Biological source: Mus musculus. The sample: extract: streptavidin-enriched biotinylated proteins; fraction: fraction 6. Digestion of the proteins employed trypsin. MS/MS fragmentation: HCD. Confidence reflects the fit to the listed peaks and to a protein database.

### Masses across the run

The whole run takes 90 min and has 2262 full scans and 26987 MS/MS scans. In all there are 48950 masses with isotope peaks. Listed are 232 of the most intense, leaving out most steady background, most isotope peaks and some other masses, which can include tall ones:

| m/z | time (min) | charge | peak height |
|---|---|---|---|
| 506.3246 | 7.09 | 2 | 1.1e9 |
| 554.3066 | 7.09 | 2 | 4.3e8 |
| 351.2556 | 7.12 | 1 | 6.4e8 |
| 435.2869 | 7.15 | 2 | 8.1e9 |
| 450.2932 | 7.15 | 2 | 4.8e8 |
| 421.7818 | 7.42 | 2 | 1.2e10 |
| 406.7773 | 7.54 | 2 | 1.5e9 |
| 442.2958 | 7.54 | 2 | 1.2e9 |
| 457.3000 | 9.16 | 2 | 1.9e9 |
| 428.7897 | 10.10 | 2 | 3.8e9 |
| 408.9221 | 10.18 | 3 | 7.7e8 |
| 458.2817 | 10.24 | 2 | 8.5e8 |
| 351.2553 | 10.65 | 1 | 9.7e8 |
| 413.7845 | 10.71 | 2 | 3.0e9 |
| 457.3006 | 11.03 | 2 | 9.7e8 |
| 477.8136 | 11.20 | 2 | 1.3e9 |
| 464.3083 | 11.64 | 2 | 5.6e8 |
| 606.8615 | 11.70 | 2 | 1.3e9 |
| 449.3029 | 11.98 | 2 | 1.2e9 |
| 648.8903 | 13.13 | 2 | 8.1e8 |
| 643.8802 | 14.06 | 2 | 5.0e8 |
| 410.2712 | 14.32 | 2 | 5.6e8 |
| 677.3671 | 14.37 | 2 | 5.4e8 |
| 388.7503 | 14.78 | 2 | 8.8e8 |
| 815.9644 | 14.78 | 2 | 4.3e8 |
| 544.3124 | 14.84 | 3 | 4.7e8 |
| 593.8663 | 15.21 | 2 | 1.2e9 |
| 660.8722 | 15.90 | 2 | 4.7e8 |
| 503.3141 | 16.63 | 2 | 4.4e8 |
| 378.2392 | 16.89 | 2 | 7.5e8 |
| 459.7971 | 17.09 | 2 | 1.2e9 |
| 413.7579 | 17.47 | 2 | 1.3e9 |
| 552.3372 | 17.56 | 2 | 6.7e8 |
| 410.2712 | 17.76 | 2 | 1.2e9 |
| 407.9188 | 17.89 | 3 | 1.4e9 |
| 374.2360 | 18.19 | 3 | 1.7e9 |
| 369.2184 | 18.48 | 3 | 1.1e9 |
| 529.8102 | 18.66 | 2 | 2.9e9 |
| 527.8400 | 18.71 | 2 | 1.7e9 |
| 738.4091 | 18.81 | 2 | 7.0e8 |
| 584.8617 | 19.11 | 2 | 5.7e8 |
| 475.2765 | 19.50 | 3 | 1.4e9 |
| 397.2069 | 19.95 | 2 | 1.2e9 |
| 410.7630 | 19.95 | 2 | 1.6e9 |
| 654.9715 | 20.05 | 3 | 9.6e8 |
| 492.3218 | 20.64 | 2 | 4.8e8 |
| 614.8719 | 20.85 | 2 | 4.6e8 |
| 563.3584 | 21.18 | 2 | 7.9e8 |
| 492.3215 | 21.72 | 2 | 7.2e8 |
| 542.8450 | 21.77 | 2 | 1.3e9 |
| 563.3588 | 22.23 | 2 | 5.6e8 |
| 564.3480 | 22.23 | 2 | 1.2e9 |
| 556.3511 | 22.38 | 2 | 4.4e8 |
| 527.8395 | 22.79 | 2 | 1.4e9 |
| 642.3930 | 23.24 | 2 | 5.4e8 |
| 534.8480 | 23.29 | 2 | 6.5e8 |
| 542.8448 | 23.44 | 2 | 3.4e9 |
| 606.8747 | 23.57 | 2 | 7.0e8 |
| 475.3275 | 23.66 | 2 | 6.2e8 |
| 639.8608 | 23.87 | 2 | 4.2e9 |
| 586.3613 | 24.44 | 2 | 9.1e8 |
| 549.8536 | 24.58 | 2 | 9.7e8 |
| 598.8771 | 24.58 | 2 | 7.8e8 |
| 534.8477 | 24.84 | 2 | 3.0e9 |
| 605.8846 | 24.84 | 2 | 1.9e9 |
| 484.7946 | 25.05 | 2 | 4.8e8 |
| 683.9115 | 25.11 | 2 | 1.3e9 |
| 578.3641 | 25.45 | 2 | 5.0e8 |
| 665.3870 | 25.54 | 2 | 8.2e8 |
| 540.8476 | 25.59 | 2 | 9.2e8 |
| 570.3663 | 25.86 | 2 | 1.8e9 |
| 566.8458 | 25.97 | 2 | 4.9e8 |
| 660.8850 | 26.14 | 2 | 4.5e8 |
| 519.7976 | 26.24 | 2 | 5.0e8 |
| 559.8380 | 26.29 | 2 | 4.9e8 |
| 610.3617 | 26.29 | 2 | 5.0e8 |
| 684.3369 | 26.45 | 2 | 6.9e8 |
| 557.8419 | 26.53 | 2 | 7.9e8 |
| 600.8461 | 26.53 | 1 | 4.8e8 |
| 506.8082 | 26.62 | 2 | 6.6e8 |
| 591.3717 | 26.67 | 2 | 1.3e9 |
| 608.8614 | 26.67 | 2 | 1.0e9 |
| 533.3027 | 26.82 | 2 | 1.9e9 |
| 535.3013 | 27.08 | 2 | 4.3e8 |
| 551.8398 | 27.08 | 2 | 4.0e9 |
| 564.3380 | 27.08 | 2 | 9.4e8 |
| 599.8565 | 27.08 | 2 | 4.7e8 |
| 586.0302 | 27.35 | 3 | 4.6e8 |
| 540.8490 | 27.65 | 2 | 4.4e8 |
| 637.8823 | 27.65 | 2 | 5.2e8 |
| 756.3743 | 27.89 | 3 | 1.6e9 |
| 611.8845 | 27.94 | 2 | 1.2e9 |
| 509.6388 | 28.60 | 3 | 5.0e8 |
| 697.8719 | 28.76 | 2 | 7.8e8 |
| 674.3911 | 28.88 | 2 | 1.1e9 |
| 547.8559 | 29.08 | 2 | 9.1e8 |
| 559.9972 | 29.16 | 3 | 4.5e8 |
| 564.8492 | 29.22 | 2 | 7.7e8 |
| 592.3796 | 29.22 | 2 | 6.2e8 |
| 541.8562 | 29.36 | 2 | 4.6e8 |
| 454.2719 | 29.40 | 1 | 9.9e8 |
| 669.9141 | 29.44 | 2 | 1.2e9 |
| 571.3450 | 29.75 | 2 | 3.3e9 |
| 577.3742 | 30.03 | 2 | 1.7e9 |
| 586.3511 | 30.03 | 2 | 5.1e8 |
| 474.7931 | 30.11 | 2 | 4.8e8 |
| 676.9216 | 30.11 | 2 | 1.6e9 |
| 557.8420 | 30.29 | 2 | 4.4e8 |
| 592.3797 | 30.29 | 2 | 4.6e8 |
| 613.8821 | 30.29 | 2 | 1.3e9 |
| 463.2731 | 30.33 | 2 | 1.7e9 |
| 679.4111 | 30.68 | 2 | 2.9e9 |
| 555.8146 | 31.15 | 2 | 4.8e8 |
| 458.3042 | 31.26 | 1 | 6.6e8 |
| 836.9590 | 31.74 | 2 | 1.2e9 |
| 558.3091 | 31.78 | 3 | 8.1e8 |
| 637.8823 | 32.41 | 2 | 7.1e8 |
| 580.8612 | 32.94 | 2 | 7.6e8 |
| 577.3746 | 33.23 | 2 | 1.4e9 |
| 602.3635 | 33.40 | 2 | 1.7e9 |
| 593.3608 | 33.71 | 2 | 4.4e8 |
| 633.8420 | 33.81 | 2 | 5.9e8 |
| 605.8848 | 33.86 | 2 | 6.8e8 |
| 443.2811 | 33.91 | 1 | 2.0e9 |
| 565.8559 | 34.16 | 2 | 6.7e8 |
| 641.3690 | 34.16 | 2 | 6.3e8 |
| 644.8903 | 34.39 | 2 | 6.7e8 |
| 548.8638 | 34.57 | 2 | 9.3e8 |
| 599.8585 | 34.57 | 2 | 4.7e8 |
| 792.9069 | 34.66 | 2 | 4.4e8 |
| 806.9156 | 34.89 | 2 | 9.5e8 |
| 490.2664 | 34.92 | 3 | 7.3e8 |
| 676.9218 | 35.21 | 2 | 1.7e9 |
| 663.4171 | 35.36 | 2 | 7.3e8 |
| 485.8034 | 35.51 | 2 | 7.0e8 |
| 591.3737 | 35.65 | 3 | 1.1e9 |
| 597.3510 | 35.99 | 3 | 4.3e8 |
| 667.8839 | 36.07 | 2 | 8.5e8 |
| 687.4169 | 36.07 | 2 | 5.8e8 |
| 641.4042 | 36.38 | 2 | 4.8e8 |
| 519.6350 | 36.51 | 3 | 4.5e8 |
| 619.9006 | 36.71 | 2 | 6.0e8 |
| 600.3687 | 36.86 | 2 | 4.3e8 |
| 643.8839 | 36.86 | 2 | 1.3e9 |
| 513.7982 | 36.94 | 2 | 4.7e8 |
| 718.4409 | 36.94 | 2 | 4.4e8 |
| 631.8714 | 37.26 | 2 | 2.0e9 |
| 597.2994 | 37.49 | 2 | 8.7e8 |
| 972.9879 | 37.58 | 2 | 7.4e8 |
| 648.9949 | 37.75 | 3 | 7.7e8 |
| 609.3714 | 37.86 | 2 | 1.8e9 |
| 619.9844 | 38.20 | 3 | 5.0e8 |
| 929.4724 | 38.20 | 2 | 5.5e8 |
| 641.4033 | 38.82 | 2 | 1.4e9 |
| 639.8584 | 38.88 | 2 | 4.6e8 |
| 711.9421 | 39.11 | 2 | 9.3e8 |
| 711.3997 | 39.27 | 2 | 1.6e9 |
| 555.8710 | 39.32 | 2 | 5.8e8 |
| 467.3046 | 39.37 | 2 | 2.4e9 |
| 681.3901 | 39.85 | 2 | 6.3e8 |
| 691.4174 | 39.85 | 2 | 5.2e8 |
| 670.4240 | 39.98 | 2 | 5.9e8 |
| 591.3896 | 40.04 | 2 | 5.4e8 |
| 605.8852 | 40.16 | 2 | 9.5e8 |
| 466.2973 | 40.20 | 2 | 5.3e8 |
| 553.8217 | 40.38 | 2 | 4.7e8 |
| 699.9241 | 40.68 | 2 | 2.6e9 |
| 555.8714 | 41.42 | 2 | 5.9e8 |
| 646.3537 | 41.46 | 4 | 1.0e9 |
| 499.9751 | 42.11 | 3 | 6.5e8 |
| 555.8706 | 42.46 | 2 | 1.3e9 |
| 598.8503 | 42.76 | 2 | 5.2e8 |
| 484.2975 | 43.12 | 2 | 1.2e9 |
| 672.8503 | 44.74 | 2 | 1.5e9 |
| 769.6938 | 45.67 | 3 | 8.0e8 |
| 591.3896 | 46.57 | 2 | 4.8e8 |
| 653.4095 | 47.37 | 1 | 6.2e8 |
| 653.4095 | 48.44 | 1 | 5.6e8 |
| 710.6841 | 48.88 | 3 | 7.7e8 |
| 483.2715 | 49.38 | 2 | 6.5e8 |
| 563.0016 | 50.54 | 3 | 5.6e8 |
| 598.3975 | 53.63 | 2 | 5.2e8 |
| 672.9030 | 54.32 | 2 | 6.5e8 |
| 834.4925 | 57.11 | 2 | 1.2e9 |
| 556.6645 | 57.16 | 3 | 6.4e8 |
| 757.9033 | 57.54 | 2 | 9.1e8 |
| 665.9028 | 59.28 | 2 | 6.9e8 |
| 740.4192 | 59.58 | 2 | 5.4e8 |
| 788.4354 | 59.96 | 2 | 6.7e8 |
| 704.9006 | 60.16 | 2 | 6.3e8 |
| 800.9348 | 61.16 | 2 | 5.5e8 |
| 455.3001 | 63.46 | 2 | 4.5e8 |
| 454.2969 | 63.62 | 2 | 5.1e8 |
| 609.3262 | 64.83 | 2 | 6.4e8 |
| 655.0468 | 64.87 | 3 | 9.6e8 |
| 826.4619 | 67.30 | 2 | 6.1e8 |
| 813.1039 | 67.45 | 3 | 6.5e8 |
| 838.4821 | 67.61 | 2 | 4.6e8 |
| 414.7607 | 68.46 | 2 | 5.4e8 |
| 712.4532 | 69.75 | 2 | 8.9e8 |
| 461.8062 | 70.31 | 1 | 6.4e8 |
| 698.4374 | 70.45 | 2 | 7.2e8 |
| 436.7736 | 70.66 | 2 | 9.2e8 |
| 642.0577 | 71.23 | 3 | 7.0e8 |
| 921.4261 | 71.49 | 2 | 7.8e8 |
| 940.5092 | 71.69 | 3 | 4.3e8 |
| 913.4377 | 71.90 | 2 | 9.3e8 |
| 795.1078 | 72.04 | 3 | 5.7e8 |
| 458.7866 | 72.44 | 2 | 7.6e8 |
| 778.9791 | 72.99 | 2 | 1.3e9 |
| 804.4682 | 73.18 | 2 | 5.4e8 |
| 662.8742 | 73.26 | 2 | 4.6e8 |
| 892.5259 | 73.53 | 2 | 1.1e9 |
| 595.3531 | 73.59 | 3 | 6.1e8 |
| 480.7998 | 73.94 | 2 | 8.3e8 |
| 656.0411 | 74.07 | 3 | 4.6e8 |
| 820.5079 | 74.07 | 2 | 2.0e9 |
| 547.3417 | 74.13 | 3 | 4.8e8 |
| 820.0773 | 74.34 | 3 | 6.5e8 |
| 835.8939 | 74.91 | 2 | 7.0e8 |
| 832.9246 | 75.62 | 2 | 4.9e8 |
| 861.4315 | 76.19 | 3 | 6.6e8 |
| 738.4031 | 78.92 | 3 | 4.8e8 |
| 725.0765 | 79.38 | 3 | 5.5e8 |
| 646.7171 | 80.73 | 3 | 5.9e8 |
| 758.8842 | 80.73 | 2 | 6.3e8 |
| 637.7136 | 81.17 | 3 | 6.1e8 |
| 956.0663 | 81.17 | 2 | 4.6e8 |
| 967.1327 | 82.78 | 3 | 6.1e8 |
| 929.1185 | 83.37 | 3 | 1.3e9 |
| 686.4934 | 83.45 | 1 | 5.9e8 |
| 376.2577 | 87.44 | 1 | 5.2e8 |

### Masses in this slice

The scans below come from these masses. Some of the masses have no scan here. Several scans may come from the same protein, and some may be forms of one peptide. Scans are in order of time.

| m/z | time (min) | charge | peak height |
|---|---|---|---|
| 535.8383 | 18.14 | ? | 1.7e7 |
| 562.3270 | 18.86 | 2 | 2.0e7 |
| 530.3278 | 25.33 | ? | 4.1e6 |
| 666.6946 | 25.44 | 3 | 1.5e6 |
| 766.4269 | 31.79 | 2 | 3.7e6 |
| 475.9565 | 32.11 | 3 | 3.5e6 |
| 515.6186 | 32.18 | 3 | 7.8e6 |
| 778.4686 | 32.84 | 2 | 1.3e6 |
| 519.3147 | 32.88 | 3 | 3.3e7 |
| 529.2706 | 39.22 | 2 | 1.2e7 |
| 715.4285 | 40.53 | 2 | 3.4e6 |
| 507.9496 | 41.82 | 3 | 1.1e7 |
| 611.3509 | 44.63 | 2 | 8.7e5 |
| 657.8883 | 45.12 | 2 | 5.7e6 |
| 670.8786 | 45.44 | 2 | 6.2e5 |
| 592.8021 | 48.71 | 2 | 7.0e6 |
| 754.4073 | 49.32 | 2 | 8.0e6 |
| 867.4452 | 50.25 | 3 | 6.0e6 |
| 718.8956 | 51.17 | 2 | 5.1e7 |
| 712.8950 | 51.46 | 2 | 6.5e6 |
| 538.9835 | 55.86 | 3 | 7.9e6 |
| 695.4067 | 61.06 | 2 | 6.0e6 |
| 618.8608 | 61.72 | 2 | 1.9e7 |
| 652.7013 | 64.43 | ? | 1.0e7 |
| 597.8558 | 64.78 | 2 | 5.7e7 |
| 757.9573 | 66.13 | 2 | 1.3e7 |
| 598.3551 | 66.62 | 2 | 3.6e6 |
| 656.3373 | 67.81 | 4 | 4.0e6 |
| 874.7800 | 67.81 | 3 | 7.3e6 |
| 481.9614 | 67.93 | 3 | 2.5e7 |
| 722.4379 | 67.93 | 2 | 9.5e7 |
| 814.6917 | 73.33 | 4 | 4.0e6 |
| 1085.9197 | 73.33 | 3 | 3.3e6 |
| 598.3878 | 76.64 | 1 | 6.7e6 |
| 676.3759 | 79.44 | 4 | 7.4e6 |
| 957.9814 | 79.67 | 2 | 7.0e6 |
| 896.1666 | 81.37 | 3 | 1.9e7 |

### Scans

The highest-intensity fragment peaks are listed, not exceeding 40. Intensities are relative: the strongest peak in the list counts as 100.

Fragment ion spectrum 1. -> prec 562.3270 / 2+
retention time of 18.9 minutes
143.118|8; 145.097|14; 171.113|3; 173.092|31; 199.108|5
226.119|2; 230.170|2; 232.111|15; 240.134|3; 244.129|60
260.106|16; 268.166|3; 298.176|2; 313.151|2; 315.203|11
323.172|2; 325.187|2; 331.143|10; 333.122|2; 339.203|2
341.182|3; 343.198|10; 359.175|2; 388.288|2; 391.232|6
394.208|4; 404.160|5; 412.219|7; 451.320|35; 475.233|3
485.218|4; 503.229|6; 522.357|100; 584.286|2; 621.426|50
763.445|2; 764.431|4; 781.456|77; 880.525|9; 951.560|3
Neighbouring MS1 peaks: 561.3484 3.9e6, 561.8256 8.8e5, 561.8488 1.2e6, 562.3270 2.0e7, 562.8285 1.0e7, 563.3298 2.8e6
Proposed peptide: TAAVC(+57.02)VAK(+304.21)
Estimated probability: 99%
From: AP-2 complex subunit beta (Ap2b1, Q9DBG3) (or a close relative)
Marked peaks:
- 143.118: internal AV-CO
- 145.097: a2
- 171.113: internal AV
- 173.092: b2
- 226.119: b3-H2O
- 232.111: internal VC(+57.02)-CO
- 244.129: b3
- 260.106: internal VC(+57.02)
- 315.203: a4
- 325.187: b4-H2O
- 331.143: internal AVC(+57.02)
- 343.198: b4
- 359.175: internal VC(+57.02)V
- 391.232: y4++
- 451.320: y1
- 475.233: a5
- 485.218: b5-H2O
- 503.229: b5
- 522.357: y2
- 584.286: b6-H2O
- 621.426: y3
- 763.445: y4-H2O
- 764.431: y4-NH3
- 781.456: y4
- 880.525: y5
- 951.560: y6

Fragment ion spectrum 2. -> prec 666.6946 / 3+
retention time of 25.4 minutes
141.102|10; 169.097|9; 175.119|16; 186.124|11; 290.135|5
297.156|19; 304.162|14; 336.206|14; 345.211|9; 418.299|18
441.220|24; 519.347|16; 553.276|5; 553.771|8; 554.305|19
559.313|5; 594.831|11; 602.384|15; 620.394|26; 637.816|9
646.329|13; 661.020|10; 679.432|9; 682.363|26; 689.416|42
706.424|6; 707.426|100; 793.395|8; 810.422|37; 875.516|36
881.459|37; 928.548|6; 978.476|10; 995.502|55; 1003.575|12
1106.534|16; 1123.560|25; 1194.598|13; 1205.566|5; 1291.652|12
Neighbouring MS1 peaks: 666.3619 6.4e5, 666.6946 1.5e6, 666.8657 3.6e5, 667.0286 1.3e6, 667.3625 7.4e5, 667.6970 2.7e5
Proposed peptide: (+304.21)-LTTSPAQNAQQLHER
Estimated probability: 99%
From: Engulfment and cell motility protein 1 (Elmo1, Q8BPU7)
Marked peaks:
- 141.102: internal PA-CO
- 169.097: internal PA
- 175.119: y1
- 290.135: internal TTS
- 297.156: internal PAQ
- 304.162: y2
- 418.299: b1
- 441.220: y3
- 519.347: b2
- 553.276: y9-H2O++
- 553.771: y9-NH3++
- 554.305: y4
- 602.384: b3-H2O
- 620.394: b3
- 637.816: y11-NH3++
- 646.329: y11++
- 661.020: p-NH3+++
- 679.432: a4
- 682.363: y5
- 689.416: b4-H2O
- 707.426: b4
- 793.395: y6-NH3
- 810.422: y6
- 875.516: b6
- 881.459: y7
- 978.476: y8-NH3
- 995.502: y8
- 1003.575: b7
- 1106.534: y9-NH3
- 1123.560: y9
- 1194.598: y10
- 1291.652: y11

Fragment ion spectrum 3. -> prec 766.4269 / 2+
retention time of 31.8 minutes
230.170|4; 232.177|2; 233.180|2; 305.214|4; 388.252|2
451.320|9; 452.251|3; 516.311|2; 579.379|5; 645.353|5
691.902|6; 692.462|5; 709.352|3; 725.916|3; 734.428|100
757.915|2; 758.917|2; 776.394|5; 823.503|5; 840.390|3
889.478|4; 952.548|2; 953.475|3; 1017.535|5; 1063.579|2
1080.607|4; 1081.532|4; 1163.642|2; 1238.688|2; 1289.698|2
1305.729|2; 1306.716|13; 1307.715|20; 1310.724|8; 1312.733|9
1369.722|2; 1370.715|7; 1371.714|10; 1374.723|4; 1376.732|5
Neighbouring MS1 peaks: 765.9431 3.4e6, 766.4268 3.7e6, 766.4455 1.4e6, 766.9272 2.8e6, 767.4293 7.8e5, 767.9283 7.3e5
Proposed peptide: (+304.21)-M(+15.99)QEMLQK(+304.21)
Estimated probability: 99%
From: Septin-5 (Septin5, Q9Z2Q6)
Marked peaks:
- 305.214: tag ion
- 451.320: y1
- 452.251: b1
- 516.311: b2-CH4SO
- 579.379: y2
- 645.353: b3-CH4SO
- 692.462: y3
- 709.352: b3
- 734.428: p-CH4SO++
- 757.915: p-NH3++
- 776.394: b4-CH4SO
- 823.503: y4
- 840.390: b4
- 889.478: b5-CH4SO
- 952.548: y5
- 953.475: b5
- 1017.535: b6-CH4SO
- 1063.579: y6-NH3
- 1080.607: y6
- 1081.532: b6

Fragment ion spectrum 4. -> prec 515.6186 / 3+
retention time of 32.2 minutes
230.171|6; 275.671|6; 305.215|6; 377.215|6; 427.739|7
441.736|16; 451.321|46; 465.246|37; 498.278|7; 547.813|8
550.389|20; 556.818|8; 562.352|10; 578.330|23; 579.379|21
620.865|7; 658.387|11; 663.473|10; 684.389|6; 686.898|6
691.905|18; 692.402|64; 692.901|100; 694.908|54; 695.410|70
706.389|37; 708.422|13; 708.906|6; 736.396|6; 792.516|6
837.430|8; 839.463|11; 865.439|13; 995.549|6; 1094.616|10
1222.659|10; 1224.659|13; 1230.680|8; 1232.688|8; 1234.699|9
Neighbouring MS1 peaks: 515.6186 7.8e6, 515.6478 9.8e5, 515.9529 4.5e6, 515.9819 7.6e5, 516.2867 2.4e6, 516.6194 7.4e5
Proposed peptide: (+304.21)-C(+57.02)IQMEQK(+304.21)
Estimated probability: 99%
From: Ubiquitin-protein ligase E3C (Ube3c, Q80U95)
Marked peaks:
- 305.215: tag ion
- 451.321: y1
- 465.246: b1
- 562.352: y2-NH3
- 578.330: b2
- 579.379: y2
- 706.389: b3
- 708.422: y3
- 837.430: b4
- 839.463: y4

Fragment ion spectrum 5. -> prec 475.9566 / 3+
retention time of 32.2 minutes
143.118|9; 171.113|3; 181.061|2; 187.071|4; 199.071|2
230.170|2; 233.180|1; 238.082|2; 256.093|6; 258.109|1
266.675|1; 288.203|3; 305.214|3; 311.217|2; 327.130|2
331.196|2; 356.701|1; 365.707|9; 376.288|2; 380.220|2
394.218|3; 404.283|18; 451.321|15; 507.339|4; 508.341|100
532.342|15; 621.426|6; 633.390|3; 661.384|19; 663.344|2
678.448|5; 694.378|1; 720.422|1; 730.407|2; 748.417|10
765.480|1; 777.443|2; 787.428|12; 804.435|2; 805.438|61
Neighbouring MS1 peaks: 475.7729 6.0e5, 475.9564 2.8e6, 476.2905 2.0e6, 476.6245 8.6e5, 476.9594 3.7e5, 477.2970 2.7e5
Proposed peptide: (+304.21)-VAGESGLGK(+304.21)
Estimated probability: 99%
From: Septin-5 (Septin5, Q9Z2Q6) (or a close relative)
Marked peaks:
- 143.118: internal GL-CO
- 171.113: internal GL
- 187.071: internal GE
- 258.109: internal AGE
- 305.214: tag ion
- 311.217: y3++
- 376.288: a1
- 404.283: b1
- 451.321: y1
- 508.341: y2
- 532.342: b3
- 621.426: y3
- 633.390: a4
- 661.384: b4
- 678.448: y4
- 720.422: a5
- 730.407: b5-H2O
- 748.417: b5
- 765.480: y5
- 777.443: a6
- 787.428: b6-H2O
- 805.438: b6

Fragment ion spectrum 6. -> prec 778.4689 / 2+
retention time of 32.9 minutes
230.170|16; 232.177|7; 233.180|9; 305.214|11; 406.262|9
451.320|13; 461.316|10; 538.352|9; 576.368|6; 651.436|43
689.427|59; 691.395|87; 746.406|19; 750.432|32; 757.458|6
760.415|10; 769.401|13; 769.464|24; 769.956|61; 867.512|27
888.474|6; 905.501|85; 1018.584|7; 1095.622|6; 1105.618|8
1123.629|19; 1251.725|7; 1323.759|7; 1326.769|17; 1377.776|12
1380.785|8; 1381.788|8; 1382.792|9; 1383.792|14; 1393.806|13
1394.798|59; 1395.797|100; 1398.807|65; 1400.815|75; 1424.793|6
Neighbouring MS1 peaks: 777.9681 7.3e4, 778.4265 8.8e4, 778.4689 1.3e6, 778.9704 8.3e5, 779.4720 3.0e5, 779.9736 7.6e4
Proposed peptide: (+304.21)-RIDTDLSK(+304.21)
Estimated probability: 99%
From: Succinate dehydrogenase [ubiquinone] iron-sulfur subunit, mitochondrial (Sdhb, Q9CQA3)
Marked peaks:
- 305.214: tag ion
- 451.320: y1
- 461.316: b1
- 538.352: y2
- 651.436: y3
- 689.427: b3
- 769.464: p-H2O++
- 769.956: p-NH3++
- 867.512: y5
- 888.474: b5-NH3
- 905.501: b5
- 1018.584: b6
- 1095.622: y7
- 1105.618: b7

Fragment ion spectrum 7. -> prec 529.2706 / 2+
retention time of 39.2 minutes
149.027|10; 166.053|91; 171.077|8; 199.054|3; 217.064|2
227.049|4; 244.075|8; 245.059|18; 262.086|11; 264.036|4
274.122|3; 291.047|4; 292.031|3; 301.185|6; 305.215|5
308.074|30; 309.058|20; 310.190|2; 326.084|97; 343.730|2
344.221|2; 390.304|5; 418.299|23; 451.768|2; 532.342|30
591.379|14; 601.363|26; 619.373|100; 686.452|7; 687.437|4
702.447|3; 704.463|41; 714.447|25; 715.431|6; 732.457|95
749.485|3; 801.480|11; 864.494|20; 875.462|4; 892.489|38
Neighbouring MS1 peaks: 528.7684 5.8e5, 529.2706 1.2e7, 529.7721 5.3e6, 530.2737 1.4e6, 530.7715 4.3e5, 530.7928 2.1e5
Proposed peptide: no confident match

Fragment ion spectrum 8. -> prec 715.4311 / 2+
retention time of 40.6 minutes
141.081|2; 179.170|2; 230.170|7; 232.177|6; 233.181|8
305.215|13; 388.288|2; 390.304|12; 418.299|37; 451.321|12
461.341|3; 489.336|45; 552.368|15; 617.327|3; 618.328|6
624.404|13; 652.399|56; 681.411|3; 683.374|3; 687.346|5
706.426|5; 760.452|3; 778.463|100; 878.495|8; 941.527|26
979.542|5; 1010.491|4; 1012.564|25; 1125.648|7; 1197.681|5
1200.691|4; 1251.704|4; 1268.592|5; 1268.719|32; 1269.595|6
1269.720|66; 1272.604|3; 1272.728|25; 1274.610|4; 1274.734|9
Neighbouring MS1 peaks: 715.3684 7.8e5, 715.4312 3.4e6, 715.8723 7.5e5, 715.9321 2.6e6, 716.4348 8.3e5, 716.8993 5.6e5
Proposed peptide: (+304.21)-LAYPETK(+304.21)
Estimated probability: 99%
From: Ubiquitin-protein ligase E3C (Ube3c, Q80U95)
Marked peaks:
- 305.215: tag ion
- 390.304: a1
- 418.299: b1
- 451.321: y1
- 461.341: a2
- 489.336: b2
- 552.368: y2
- 624.404: a3
- 652.399: b3
- 681.411: y3
- 706.426: p-H2O++
- 760.452: y4-H2O
- 778.463: y4
- 878.495: b5
- 941.527: y5
- 979.542: b6
- 1012.564: y6

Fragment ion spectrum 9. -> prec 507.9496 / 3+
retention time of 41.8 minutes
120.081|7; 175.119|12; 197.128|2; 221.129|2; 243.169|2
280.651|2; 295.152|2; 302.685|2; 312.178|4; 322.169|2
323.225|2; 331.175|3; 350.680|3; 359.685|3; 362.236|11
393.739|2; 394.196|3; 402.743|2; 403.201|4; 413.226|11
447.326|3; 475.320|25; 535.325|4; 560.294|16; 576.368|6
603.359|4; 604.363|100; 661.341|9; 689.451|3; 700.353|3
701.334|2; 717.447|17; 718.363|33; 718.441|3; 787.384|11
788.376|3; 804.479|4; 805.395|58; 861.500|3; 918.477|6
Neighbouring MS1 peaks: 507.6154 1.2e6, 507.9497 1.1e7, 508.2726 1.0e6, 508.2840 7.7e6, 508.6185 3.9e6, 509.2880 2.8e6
Proposed peptide: (+304.21)-GLEISGTFTHR
Estimated probability: 99%
From: AP-2 complex subunit beta (Ap2b1, Q9DBG3)
Marked peaks:
- 120.081: imm(F)
- 175.119: y1
- 280.651: y4++
- 295.152: y2-NH3
- 312.178: y2
- 322.169: y5-H2O++
- 331.175: y5++
- 350.680: y6-H2O++
- 359.685: y6++
- 362.236: b1
- 394.196: y7-H2O++
- 403.201: y7++
- 413.226: y3
- 447.326: a2
- 475.320: b2
- 560.294: y4
- 576.368: a3
- 604.363: b3
- 661.341: y5
- 689.451: a4
- 700.353: y6-H2O
- 701.334: y6-NH3
- 717.447: b4
- 718.363: y6
- 787.384: y7-H2O
- 788.376: y7-NH3
- 804.479: b5
- 805.395: y7
- 861.500: b6
- 918.477: y8

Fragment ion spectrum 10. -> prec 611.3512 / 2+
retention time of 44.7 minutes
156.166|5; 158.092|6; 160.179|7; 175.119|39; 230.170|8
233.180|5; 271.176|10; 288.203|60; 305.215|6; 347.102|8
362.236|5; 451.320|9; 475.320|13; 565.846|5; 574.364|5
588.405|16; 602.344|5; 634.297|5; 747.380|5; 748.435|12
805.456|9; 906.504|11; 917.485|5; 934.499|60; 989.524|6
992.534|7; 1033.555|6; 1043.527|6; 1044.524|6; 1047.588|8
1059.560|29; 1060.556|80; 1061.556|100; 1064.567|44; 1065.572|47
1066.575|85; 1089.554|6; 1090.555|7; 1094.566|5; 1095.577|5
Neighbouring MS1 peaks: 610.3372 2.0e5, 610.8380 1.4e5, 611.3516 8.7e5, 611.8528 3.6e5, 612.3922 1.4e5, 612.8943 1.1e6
Proposed peptide: (+304.21)-GLLC(+57.02)GEIR
Estimated probability: 99%
From: Trafficking protein particle complex 8 (Trappc8, A0A286YCX6)
Marked peaks:
- 158.092: y1-NH3
- 175.119: y1
- 271.176: y2-NH3
- 288.203: y2
- 305.215: tag ion
- 347.102: internal C(+57.02)GE
- 362.236: b1
- 475.320: b2
- 588.405: b3
- 602.344: p-H2O++
- 634.297: y5
- 747.380: y6
- 748.435: b4
- 805.456: b5
- 906.504: a6
- 934.499: b6
- 1047.588: b7

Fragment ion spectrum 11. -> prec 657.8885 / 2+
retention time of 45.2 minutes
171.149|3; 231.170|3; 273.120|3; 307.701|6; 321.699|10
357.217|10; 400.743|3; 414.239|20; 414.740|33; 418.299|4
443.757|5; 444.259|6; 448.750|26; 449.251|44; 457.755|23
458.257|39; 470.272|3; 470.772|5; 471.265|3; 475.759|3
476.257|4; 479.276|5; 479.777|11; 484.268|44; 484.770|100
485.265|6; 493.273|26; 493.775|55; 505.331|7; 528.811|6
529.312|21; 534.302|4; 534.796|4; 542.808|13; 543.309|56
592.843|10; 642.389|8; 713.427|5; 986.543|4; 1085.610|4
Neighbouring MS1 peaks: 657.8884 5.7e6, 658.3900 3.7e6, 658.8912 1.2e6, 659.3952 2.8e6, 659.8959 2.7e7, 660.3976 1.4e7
Proposed peptide: (+304.21)-LSHANSAVVL
Estimated probability: 99%
From: AP-2 complex subunit beta (Ap2b1, Q9DBG3) (or a close relative)
Marked peaks:
- 231.170: y2
- 273.120: internal ANS
- 357.217: internal SAVV
- 414.239: b5++
- 418.299: b1
- 448.750: b6-H2O++
- 457.755: b6++
- 484.268: b7-H2O++
- 493.273: b7++
- 505.331: b2
- 542.808: b8++
- 642.389: b3
- 713.427: b4

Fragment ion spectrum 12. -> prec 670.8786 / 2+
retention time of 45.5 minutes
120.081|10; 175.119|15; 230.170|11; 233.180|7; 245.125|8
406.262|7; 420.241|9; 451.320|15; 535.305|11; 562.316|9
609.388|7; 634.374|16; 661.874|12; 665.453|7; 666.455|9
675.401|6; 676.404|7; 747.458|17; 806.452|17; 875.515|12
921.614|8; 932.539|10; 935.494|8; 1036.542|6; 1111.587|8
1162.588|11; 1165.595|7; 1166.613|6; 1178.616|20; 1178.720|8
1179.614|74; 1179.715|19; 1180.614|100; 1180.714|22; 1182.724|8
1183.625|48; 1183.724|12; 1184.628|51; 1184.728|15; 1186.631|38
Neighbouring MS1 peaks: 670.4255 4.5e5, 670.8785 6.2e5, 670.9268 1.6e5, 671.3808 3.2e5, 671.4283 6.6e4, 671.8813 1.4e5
Proposed peptide: (+304.21)-TEVLQGFSR
Estimated probability: 99%
From: Rap1 GTPase-activating protein 1 (Rap1gap, A2ALS5)
Marked peaks:
- 120.081: imm(F)
- 175.119: y1
- 245.125: y2-NH3
- 406.262: b1
- 535.305: b2
- 634.374: b3
- 661.874: p-H2O++
- 747.458: b4
- 806.452: y7
- 875.515: b5
- 932.539: b6
- 935.494: y8

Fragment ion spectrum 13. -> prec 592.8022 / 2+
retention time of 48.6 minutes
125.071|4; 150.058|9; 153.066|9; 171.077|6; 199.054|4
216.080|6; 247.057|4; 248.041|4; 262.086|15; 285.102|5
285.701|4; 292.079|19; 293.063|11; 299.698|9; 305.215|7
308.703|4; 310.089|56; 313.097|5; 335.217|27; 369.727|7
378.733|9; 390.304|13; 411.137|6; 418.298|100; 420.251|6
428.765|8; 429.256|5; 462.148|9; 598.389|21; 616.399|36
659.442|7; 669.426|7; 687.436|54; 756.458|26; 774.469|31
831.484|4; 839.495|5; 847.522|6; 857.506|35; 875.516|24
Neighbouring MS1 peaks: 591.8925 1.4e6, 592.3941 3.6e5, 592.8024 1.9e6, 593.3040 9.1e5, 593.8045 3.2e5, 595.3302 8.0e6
Proposed peptide: (+304.21)-LPTASTC(+57.02)M
Estimated probability: 99%
From: Ubiquitin-protein ligase E3C (Ube3c, Q80U95)
Marked peaks:
- 150.058: y1
- 262.086: internal TC(+57.02)
- 292.079: y2-H2O
- 305.215: tag ion
- 310.089: y2
- 390.304: a1
- 411.137: y3
- 418.298: b1
- 598.389: b3-H2O
- 616.399: b3
- 659.442: a4
- 669.426: b4-H2O
- 687.436: b4
- 756.458: b5-H2O
- 774.469: b5
- 847.522: a6
- 857.506: b6-H2O
- 875.516: b6

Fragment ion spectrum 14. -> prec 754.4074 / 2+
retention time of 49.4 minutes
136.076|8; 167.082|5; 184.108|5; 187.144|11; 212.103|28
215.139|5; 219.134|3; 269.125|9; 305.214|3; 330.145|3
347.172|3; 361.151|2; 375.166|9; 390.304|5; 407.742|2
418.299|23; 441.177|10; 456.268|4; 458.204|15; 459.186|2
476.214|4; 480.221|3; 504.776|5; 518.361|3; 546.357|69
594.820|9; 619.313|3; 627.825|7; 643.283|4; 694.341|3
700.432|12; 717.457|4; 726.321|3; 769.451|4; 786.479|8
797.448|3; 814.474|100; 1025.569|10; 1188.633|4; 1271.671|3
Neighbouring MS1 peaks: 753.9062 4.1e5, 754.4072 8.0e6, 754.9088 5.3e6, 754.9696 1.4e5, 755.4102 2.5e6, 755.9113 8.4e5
Proposed peptide: (+304.21)-IQPGNPNYTLS
Estimated probability: 99%
From: AP-2 complex subunit beta (Ap2b1, Q9DBG3)
Marked peaks:
- 136.076: imm(Y)
- 184.108: internal NP-CO
- 187.144: internal TL-CO
- 212.103: internal NP
- 215.139: internal TL
- 219.134: y2
- 269.125: internal PGN
- 305.214: tag ion
- 375.166: internal PNY
- 390.304: a1
- 418.299: b1
- 476.214: internal PNYT
- 480.221: internal PGNPN
- 518.361: a2
- 546.357: b2
- 643.283: internal PGNPNY
- 694.341: y6
- 700.432: b4
- 786.479: a5
- 797.448: b5-NH3
- 814.474: b5
- 1025.569: b7
- 1188.633: b8
- 1271.671: b9-H2O

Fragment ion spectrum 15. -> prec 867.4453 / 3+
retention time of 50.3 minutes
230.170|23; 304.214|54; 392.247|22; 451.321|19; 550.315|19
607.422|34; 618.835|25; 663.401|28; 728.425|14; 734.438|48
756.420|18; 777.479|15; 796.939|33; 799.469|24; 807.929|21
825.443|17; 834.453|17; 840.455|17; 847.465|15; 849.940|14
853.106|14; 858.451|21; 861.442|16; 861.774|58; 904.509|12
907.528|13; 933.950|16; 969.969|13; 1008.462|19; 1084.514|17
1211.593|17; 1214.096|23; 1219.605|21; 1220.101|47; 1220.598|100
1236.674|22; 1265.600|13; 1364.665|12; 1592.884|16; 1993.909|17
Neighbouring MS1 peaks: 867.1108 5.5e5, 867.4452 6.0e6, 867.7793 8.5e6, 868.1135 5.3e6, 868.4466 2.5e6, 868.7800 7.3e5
Proposed peptide: unidentified

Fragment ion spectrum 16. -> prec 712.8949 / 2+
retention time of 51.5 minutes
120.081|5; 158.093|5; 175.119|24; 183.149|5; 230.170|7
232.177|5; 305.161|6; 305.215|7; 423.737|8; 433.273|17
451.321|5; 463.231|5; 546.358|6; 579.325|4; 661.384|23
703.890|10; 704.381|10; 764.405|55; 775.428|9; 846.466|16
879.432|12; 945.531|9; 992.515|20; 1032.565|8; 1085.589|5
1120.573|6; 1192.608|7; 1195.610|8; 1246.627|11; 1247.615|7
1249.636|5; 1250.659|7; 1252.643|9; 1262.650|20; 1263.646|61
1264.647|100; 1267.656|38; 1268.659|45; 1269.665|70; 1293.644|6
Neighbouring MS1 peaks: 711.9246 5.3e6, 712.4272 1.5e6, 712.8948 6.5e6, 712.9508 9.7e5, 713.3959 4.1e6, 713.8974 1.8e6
Proposed peptide: (+304.21)-QLDNAVSAFR
Estimated probability: 99%
From: Trafficking protein particle complex 8 (Trappc8, A0A286YCX6)
Marked peaks:
- 120.081: imm(F)
- 158.093: y1-NH3
- 175.119: y1
- 305.161: y2-NH3
- 305.215: tag ion
- 433.273: b1
- 463.231: y4-NH3
- 546.358: b2
- 579.325: y5
- 661.384: b3
- 703.890: p-H2O++
- 704.381: p-NH3++
- 764.405: y7
- 775.428: b4
- 846.466: b5
- 879.432: y8
- 945.531: b6
- 992.515: y9
- 1032.565: b7
- 1085.589: b8-H2O

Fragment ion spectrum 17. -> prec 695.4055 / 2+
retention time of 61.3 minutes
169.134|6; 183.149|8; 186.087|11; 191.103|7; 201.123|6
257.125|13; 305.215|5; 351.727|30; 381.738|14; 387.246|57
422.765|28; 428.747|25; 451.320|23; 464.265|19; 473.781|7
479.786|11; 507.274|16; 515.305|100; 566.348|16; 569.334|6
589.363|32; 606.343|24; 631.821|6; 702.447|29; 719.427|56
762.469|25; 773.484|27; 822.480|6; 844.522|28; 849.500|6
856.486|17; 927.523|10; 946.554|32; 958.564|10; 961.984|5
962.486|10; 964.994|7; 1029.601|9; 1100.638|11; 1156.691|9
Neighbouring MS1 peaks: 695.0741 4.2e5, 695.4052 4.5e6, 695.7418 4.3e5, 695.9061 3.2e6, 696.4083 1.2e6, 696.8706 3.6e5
Proposed peptide: (+304.21)-GLNLAANAAVTA
Estimated probability: 99%
From: Receptor expression-enhancing protein 2 (Reep2, Q8VCD6)
Marked peaks:
- 191.103: y2
- 257.125: internal AAN
- 305.215: tag ion
- 589.363: b3
- 702.447: b4
- 773.484: b5
- 844.522: b6
- 958.564: b7
- 1029.601: b8
- 1100.638: b9

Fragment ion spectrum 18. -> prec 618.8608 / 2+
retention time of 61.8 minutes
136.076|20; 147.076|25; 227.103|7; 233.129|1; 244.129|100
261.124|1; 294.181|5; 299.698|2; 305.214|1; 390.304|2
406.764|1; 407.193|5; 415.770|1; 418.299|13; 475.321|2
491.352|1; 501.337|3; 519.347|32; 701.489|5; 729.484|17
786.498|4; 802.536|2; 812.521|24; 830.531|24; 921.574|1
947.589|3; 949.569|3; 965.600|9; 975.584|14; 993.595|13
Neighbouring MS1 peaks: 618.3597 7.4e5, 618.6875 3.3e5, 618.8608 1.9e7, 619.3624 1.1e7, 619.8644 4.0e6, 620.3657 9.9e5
Proposed peptide: (+304.21)-LTPITYPQ
Estimated probability: 99%
From: Ras-related C3 botulinum toxin substrate 1 (Rac1, P63001)
Marked peaks:
- 136.076: imm(Y)
- 147.076: y1
- 227.103: y2-NH3
- 233.129: internal YP-CO
- 244.129: y2
- 261.124: internal YP
- 305.214: tag ion
- 390.304: a1
- 407.193: y3
- 418.299: b1
- 491.352: a2
- 501.337: b2-H2O
- 519.347: b2
- 701.489: a4
- 729.484: b4
- 802.536: a5
- 812.521: b5-H2O
- 830.531: b5
- 965.600: a6
- 975.584: b6-H2O
- 993.595: b6

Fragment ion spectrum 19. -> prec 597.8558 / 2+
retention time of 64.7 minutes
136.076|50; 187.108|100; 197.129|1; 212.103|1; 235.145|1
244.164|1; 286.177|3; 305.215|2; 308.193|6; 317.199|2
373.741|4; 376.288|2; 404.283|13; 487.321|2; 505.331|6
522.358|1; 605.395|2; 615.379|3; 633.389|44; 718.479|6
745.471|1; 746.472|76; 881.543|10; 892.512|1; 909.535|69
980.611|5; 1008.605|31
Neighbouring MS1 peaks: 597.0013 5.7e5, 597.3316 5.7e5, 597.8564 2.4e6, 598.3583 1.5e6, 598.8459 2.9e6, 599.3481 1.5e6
Proposed peptide: (+304.21)-VTQLYVPA
Estimated probability: 99%
From: Ubiquitin-protein ligase E3C (Ube3c, Q80U95)
Marked peaks:
- 136.076: imm(Y)
- 187.108: y2
- 197.129: internal VP
- 286.177: y3
- 305.215: tag ion
- 376.288: a1
- 404.283: b1
- 487.321: b2-H2O
- 505.331: b2
- 605.395: a3
- 615.379: b3-H2O
- 633.389: b3
- 718.479: a4
- 746.472: b4
- 881.543: a5
- 892.512: b5-NH3
- 909.535: b5
- 980.611: a6
- 1008.605: b6

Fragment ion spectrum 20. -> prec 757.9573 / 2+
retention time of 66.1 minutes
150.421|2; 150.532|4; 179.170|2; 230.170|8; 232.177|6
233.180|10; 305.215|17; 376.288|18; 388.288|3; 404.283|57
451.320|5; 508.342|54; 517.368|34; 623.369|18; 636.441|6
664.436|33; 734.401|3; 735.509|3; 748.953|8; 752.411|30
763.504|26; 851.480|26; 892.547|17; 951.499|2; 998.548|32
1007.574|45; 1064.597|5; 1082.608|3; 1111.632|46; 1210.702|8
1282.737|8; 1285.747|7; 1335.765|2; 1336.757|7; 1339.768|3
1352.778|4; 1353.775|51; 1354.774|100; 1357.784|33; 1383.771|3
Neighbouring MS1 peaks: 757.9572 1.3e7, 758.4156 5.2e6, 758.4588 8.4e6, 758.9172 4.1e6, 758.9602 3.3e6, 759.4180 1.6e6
Proposed peptide: (+304.21)-VLFVEDGK(+304.21)
Estimated probability: 99%
From: AP-2 complex subunit beta (Ap2b1, Q9DBG3) (or a close relative)
Marked peaks:
- 305.215: tag ion
- 376.288: a1
- 404.283: b1
- 451.320: y1
- 508.342: y2
- 517.368: b2
- 623.369: y3
- 636.441: a3
- 664.436: b3
- 734.401: y4-H2O
- 735.509: a4
- 748.953: p-H2O++
- 752.411: y4
- 763.504: b4
- 851.480: y5
- 892.547: b5
- 998.548: y6
- 1007.574: b6
- 1064.597: b7
- 1111.632: y7

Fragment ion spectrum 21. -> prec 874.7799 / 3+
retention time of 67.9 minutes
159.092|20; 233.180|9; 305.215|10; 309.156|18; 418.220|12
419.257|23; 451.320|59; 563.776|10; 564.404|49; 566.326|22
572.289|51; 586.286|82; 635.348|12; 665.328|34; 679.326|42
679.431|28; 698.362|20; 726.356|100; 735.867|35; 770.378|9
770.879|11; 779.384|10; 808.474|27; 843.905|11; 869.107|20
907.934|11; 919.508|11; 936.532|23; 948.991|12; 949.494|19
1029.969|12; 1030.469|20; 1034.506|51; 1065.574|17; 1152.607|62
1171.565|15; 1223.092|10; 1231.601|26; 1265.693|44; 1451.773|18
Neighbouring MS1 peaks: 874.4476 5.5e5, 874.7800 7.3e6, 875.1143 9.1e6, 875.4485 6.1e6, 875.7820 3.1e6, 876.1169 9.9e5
Proposed peptide: (+304.21)-NFC(+57.02)PPNHWLSEQEDIK(+304.21)
Estimated probability: 99%
From: Ubiquitin-protein ligase E3C (Ube3c, Q80U95)
Marked peaks:
- 159.092: imm(W)
- 305.215: tag ion
- 309.156: internal PPN
- 419.257: b1
- 451.320: y1
- 564.404: y2
- 566.326: b2
- 586.286: b7++
- 679.326: b8++
- 679.431: y3
- 698.362: a3
- 726.356: b3
- 735.867: b9++
- 770.378: b10-H2O++
- 770.879: b10-H2O++ M+1
- 779.384: b10++
- 808.474: y4
- 843.905: b11++
- 869.107: p-NH3+++
- 907.934: b12++
- 919.508: y5-NH3
- 936.532: y5
- 948.991: y13++
- 949.494: y13++ M+1
- 1029.969: b14++
- 1030.469: b14++ M+1
- 1034.506: b6
- 1065.574: y6
- 1152.607: y7
- 1171.565: b7
- 1265.693: y8
- 1451.773: y9

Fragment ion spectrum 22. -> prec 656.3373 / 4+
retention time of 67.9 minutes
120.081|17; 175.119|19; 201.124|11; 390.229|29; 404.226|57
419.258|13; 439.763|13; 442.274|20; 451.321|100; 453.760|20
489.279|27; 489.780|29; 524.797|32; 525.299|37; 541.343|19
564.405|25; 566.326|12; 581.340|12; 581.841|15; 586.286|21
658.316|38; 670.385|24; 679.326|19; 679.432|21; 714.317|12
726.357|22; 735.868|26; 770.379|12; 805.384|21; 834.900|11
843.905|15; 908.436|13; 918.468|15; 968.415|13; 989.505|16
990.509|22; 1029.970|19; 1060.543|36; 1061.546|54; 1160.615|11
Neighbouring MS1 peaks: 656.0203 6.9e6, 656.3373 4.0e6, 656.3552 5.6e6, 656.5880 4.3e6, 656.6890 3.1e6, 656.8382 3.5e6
The same neutral mass as scan 21, in a different charge state and at about the same time. Recurring here: that scan's b7++, b8++, b9++, b11++, b14++, y1, y2 and y3.
Proposed peptide: (+304.21)-NFC(+57.02)PPNHWLSEQEDIK(+304.21)
Estimated probability: 99%
From: Ubiquitin-protein ligase E3C (Ube3c, Q80U95)
Marked peaks:
- 120.081: imm(F)
- 419.258: b1
- 451.321: y1
- 564.405: y2
- 566.326: b2
- 586.286: b7++
- 679.326: b8++
- 679.432: y3
- 726.357: b3
- 735.868: b9++
- 770.379: b10-H2O++
- 834.900: b11-H2O++
- 843.905: b11++
- 1029.970: b14++
Likely also present: (+304.21)-HLDHVAALFPGDVDR (3+), giving y1 175.119, y6 658.316, b3 670.385, y7 805.384, y8 918.468, y9 989.505, y10 1060.543

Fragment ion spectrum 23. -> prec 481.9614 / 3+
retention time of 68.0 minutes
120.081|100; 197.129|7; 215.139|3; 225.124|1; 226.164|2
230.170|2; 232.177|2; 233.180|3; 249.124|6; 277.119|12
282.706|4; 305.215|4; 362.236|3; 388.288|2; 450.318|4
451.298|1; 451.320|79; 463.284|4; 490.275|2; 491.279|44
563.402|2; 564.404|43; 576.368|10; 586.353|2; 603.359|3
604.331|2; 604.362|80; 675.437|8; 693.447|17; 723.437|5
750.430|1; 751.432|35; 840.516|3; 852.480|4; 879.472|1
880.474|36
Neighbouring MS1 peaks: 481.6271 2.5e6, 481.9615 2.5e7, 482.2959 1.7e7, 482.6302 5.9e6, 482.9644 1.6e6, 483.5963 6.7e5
Proposed peptide: (+304.21)-GEIFELK(+304.21)
Estimated probability: 99%
From: AP-2 complex subunit beta (Ap2b1, Q9DBG3) (or a close relative)
Marked peaks:
- 120.081: imm(F)
- 226.164: y1++
- 249.124: internal FE-CO
- 277.119: internal FE
- 282.706: y2++
- 305.215: tag ion
- 362.236: b1
- 451.320: y1
- 463.284: a2
- 491.279: b2
- 564.404: y2
- 576.368: a3
- 586.353: b3-H2O
- 604.362: b3
- 675.437: y3-H2O
- 693.447: y3
- 723.437: a4
- 751.432: b4
- 840.516: y4
- 852.480: a5
- 880.474: b5

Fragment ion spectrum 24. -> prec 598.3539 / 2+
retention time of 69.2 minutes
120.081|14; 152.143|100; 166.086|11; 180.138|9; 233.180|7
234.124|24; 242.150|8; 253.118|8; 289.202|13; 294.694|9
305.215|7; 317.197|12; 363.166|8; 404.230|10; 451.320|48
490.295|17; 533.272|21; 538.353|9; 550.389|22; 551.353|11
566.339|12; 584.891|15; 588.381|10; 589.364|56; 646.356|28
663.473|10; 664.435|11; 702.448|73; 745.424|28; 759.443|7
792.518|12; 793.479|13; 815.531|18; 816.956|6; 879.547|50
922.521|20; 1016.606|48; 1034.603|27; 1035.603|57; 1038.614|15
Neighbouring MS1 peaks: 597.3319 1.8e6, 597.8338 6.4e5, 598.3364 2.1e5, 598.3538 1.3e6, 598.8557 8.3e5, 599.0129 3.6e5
Proposed peptide: (+304.21)-NAVIIQSF
Estimated probability: 99%
From: Ubiquitin-protein ligase E3C (Ube3c, Q80U95)
Marked peaks:
- 120.081: imm(F)
- 166.086: y1
- 253.118: y2
- 305.215: tag ion
- 363.166: y3-H2O
- 490.295: b2
- 589.364: b3
- 702.448: b4
- 759.443: y7-H2O
- 815.531: b5

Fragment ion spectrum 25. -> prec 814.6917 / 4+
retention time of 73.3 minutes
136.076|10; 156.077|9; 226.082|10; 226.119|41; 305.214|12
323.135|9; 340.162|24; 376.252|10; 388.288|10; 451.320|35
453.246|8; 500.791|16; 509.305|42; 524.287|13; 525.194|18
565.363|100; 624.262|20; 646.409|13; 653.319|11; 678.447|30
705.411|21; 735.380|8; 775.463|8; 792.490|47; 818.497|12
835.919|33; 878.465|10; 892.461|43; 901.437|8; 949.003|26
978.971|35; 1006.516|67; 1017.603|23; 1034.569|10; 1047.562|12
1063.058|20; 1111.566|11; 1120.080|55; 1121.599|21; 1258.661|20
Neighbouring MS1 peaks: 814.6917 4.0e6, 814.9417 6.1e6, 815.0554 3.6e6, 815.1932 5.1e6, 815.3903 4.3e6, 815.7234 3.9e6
Proposed peptide: (+304.21)-ALSEISESHPNSNLLDLNPQNINK(+304.21)
Estimated probability: 99%
From: AP-2 complex subunit beta (Ap2b1, Q9DBG3)
Marked peaks:
- 226.119: internal PQ
- 305.214: tag ion
- 340.162: internal NPQ
- 376.252: b1
- 451.320: y1
- 453.246: internal LNPQ
- 500.791: y6-NH3++
- 509.305: y6++
- 565.363: y2
- 678.447: y3
- 705.411: b4
- 735.380: b11++
- 775.463: y4-NH3
- 792.490: y4
- 818.497: b5
- 835.919: b13++
- 892.461: b14++
- 949.003: b15++
- 1006.516: b16++
- 1017.603: y6
- 1034.569: b7
- 1063.058: b17++
- 1111.566: b18-NH3++
- 1120.080: b18++
- 1121.599: b8
- 1258.661: b9

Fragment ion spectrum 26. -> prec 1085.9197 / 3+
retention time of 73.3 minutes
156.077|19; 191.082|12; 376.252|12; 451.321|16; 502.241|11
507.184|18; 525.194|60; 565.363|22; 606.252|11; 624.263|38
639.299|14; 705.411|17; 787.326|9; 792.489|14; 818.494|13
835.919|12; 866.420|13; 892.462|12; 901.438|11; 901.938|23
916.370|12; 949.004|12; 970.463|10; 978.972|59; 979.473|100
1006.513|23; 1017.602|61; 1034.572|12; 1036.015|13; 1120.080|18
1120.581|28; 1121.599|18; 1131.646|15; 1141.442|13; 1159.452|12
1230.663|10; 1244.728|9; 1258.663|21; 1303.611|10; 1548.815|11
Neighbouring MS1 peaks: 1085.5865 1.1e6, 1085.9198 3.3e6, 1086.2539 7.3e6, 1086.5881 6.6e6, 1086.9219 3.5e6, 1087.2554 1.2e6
The same neutral mass as scan 25, at another charge and at about the same time. The peaks in common include scan 25's b14++, b15++, b16++, b18++, y1, y2, y4 and y6.
Proposed peptide: (+304.21)-ALSEISESHPNSNLLDLNPQNINK(+304.21)
Estimated probability: 99%
From: AP-2 complex subunit beta (Ap2b1, Q9DBG3)
Marked peaks:
- 376.252: b1
- 451.321: y1
- 565.363: y2
- 705.411: b4
- 792.489: y4
- 818.494: b5
- 835.919: b13++
- 892.462: b14++
- 949.004: b15++
- 1006.513: b16++
- 1017.602: y6
- 1034.572: b7
- 1120.080: b18++
- 1120.581: b18++ M+1
- 1121.599: b8
- 1131.646: y7
- 1230.663: a9
- 1244.728: y8
- 1258.663: b9

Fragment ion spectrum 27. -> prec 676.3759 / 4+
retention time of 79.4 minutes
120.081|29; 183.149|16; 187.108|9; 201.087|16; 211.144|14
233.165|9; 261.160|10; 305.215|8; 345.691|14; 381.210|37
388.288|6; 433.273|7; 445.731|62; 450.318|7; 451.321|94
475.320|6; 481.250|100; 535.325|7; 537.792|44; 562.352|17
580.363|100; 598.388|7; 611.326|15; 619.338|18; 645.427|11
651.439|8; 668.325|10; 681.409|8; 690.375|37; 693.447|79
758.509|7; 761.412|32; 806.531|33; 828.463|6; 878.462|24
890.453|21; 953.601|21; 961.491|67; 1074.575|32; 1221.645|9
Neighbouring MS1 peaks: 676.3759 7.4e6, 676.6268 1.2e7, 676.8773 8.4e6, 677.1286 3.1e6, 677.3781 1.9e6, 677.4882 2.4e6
Proposed peptide: (+304.21)-M(+15.99)ESPIPILPLPTPDAETEK(+304.21)
Estimated probability: 90%
From: Septin-5 (Septin5, Q9Z2Q6)
Marked peaks:
- 305.215: tag ion
- 451.321: y1
- 562.352: y2-H2O
- 580.363: y2
- 668.325: b3
- 681.409: y3
- 878.462: b5

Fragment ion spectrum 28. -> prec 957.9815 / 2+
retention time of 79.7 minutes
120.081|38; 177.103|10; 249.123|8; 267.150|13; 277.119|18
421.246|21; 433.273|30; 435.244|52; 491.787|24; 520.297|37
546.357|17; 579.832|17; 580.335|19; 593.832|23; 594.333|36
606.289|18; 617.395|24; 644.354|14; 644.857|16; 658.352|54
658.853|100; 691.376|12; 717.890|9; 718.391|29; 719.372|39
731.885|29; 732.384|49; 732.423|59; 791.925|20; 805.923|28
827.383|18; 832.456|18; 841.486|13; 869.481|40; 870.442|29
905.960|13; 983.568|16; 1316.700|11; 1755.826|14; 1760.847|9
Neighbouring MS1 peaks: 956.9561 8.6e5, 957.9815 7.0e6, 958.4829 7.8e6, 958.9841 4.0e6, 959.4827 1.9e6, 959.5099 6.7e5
Proposed peptide: (+304.21)-QLADHLGFEFFEAS
Estimated probability: 99%
From: Ras-related protein Rab-3A (Rab3a, P63011)
Marked peaks:
- 120.081: imm(F)
- 433.273: b1
- 520.297: b7++
- 546.357: b2
- 593.832: b8++
- 617.395: b3
- 658.352: b9++
- 731.885: b10++
- 732.384: b10++ M+1
- 732.423: b4
- 841.486: a5
- 869.481: b5

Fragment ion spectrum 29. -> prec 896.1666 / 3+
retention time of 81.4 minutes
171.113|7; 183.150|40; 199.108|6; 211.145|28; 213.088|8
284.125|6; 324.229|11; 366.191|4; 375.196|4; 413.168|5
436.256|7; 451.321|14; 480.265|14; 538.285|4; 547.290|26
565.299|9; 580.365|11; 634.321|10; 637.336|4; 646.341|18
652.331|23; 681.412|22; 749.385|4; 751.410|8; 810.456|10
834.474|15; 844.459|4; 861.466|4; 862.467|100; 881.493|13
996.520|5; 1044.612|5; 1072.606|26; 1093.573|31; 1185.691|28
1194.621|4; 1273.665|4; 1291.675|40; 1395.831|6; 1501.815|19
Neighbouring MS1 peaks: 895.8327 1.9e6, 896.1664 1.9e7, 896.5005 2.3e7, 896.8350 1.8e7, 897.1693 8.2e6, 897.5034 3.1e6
Against scan 27, this peptide measures about 16.00 Da lighter. Shared peaks include that scan's y1, y2 and y3. Moved by the same mass: that scan's b3 to 652.331, b5 to 862.467.
Proposed peptide: (+304.21)-MESPIPILPLPTPDAETEK(+304.21)
Estimated probability: 99%
From: Septin-5 (Septin5, Q9Z2Q6)
Marked peaks:
- 171.113: internal PT-CO
- 183.150: internal PI-CO
- 199.108: internal PT
- 211.145: internal PI
- 213.088: internal PD
- 284.125: internal PDA
- 324.229: internal IPI
- 413.168: internal PDAE
- 436.256: b1
- 451.321: y1
- 538.285: y7-H2O++
- 547.290: y7++
- 565.299: b2
- 580.365: y2
- 634.321: b3-H2O
- 637.336: y9-H2O++
- 646.341: y9++
- 652.331: b3
- 681.412: y3
- 749.385: b4
- 751.410: y11++
- 810.456: y4
- 834.474: a5
- 844.459: b5-H2O
- 862.467: b5
- 881.493: y5
- 996.520: y6
- 1044.612: a7
- 1072.606: b7
- 1093.573: y7
- 1185.691: b8
- 1194.621: y8
- 1273.665: y9-H2O
- 1291.675: y9
- 1395.831: b10
- 1501.815: y11

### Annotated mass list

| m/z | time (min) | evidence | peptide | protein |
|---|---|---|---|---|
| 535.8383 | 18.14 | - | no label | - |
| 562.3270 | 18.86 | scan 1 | TAAVC(+57.02)VAK(+304.21) | Ap2b1 (or a close relative) |
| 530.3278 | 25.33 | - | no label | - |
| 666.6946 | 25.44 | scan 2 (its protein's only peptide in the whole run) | (+304.21)-LTTSPAQNAQQLHER | Elmo1 (rests on one peptide) |
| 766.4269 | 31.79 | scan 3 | (+304.21)-M(+15.99)QEMLQK(+304.21) | Septin5 |
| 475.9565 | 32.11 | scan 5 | (+304.21)-VAGESGLGK(+304.21) | Septin5 (or a close relative) |
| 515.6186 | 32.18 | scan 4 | (+304.21)-C(+57.02)IQMEQK(+304.21) | Ube3c |
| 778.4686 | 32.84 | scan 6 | (+304.21)-RIDTDLSK(+304.21) | Sdhb |
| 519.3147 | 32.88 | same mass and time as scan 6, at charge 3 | (+304.21)-RIDTDLSK(+304.21) | Sdhb |
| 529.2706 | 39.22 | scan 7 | no label | - |
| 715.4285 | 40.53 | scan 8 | (+304.21)-LAYPETK(+304.21) | Ube3c |
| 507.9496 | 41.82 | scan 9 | (+304.21)-GLEISGTFTHR | Ap2b1 |
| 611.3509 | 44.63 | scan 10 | (+304.21)-GLLC(+57.02)GEIR | Trappc8 |
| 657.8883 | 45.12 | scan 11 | (+304.21)-LSHANSAVVL | Ap2b1 (or a close relative) |
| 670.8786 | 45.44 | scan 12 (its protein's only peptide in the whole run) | (+304.21)-TEVLQGFSR | Rap1gap (rests on one peptide) |
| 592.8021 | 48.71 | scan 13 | (+304.21)-LPTASTC(+57.02)M | Ube3c |
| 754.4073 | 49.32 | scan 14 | (+304.21)-IQPGNPNYTLS | Ap2b1 |
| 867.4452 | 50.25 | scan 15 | no label | - |
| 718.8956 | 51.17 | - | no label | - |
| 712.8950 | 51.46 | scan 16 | (+304.21)-QLDNAVSAFR | Trappc8 |
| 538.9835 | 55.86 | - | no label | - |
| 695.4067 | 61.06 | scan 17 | (+304.21)-GLNLAANAAVTA | Reep2 |
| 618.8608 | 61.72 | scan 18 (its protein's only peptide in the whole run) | (+304.21)-LTPITYPQ | Rac1 (rests on one peptide) |
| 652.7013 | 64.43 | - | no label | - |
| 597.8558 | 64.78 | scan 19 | (+304.21)-VTQLYVPA | Ube3c |
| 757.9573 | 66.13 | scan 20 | (+304.21)-VLFVEDGK(+304.21) | Ap2b1 (or a close relative) |
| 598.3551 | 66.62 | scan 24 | (+304.21)-NAVIIQSF | Ube3c |
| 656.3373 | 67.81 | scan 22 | (+304.21)-NFC(+57.02)PPNHWLSEQEDIK(+304.21) | Ube3c |
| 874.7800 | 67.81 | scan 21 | (+304.21)-NFC(+57.02)PPNHWLSEQEDIK(+304.21) | Ube3c |
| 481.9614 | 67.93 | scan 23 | (+304.21)-GEIFELK(+304.21) | Ap2b1 (or a close relative) |
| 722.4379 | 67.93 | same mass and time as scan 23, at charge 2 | (+304.21)-GEIFELK(+304.21) | Ap2b1 (or a close relative) |
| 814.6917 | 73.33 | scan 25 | (+304.21)-ALSEISESHPNSNLLDLNPQNINK(+304.21) | Ap2b1 |
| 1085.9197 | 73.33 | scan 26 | (+304.21)-ALSEISESHPNSNLLDLNPQNINK(+304.21) | Ap2b1 |
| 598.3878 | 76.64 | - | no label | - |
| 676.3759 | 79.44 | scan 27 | (+304.21)-M(+15.99)ESPIPILPLPTPDAETEK(+304.21) | Septin5 |
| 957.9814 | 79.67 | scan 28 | (+304.21)-QLADHLGFEFFEAS | Rab3a |
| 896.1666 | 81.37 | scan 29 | (+304.21)-MESPIPILPLPTPDAETEK(+304.21) | Septin5 |

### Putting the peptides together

- Scans 1, 9, 11, 14, 20, 23, 25 and 26: 7 peptides of AP-2 complex subunit beta (Ap2b1, Q9DBG3). These scans cover residues 13-19, 140-147, 183-206, 248-257, 722-732, 824-831 and 905-915 of its 937 residues. 4 of the peptides could also come from a close relative.
- Scans 3, 5, 27 and 29: 3 peptides of Septin-5 (Septin5, Q9Z2Q6). These scans cover residues 49-57, 325-343 and 355-361 of its 369 residues. 1 of the peptides could also come from a close relative.
- Scans 4, 8, 13, 19, 21, 22 and 24: 6 peptides of Ubiquitin-protein ligase E3C (Ube3c, Q80U95). These scans cover residues 48-55, 559-565, 590-596, 620-635, 639-646 and 1045-1052 of its 1083 residues.
- Scans 10 and 16: 2 peptides of Trafficking protein particle complex 8 (Trappc8, A0A286YCX6). These scans cover residues 616-625 and 924-931 of its 1437 residues.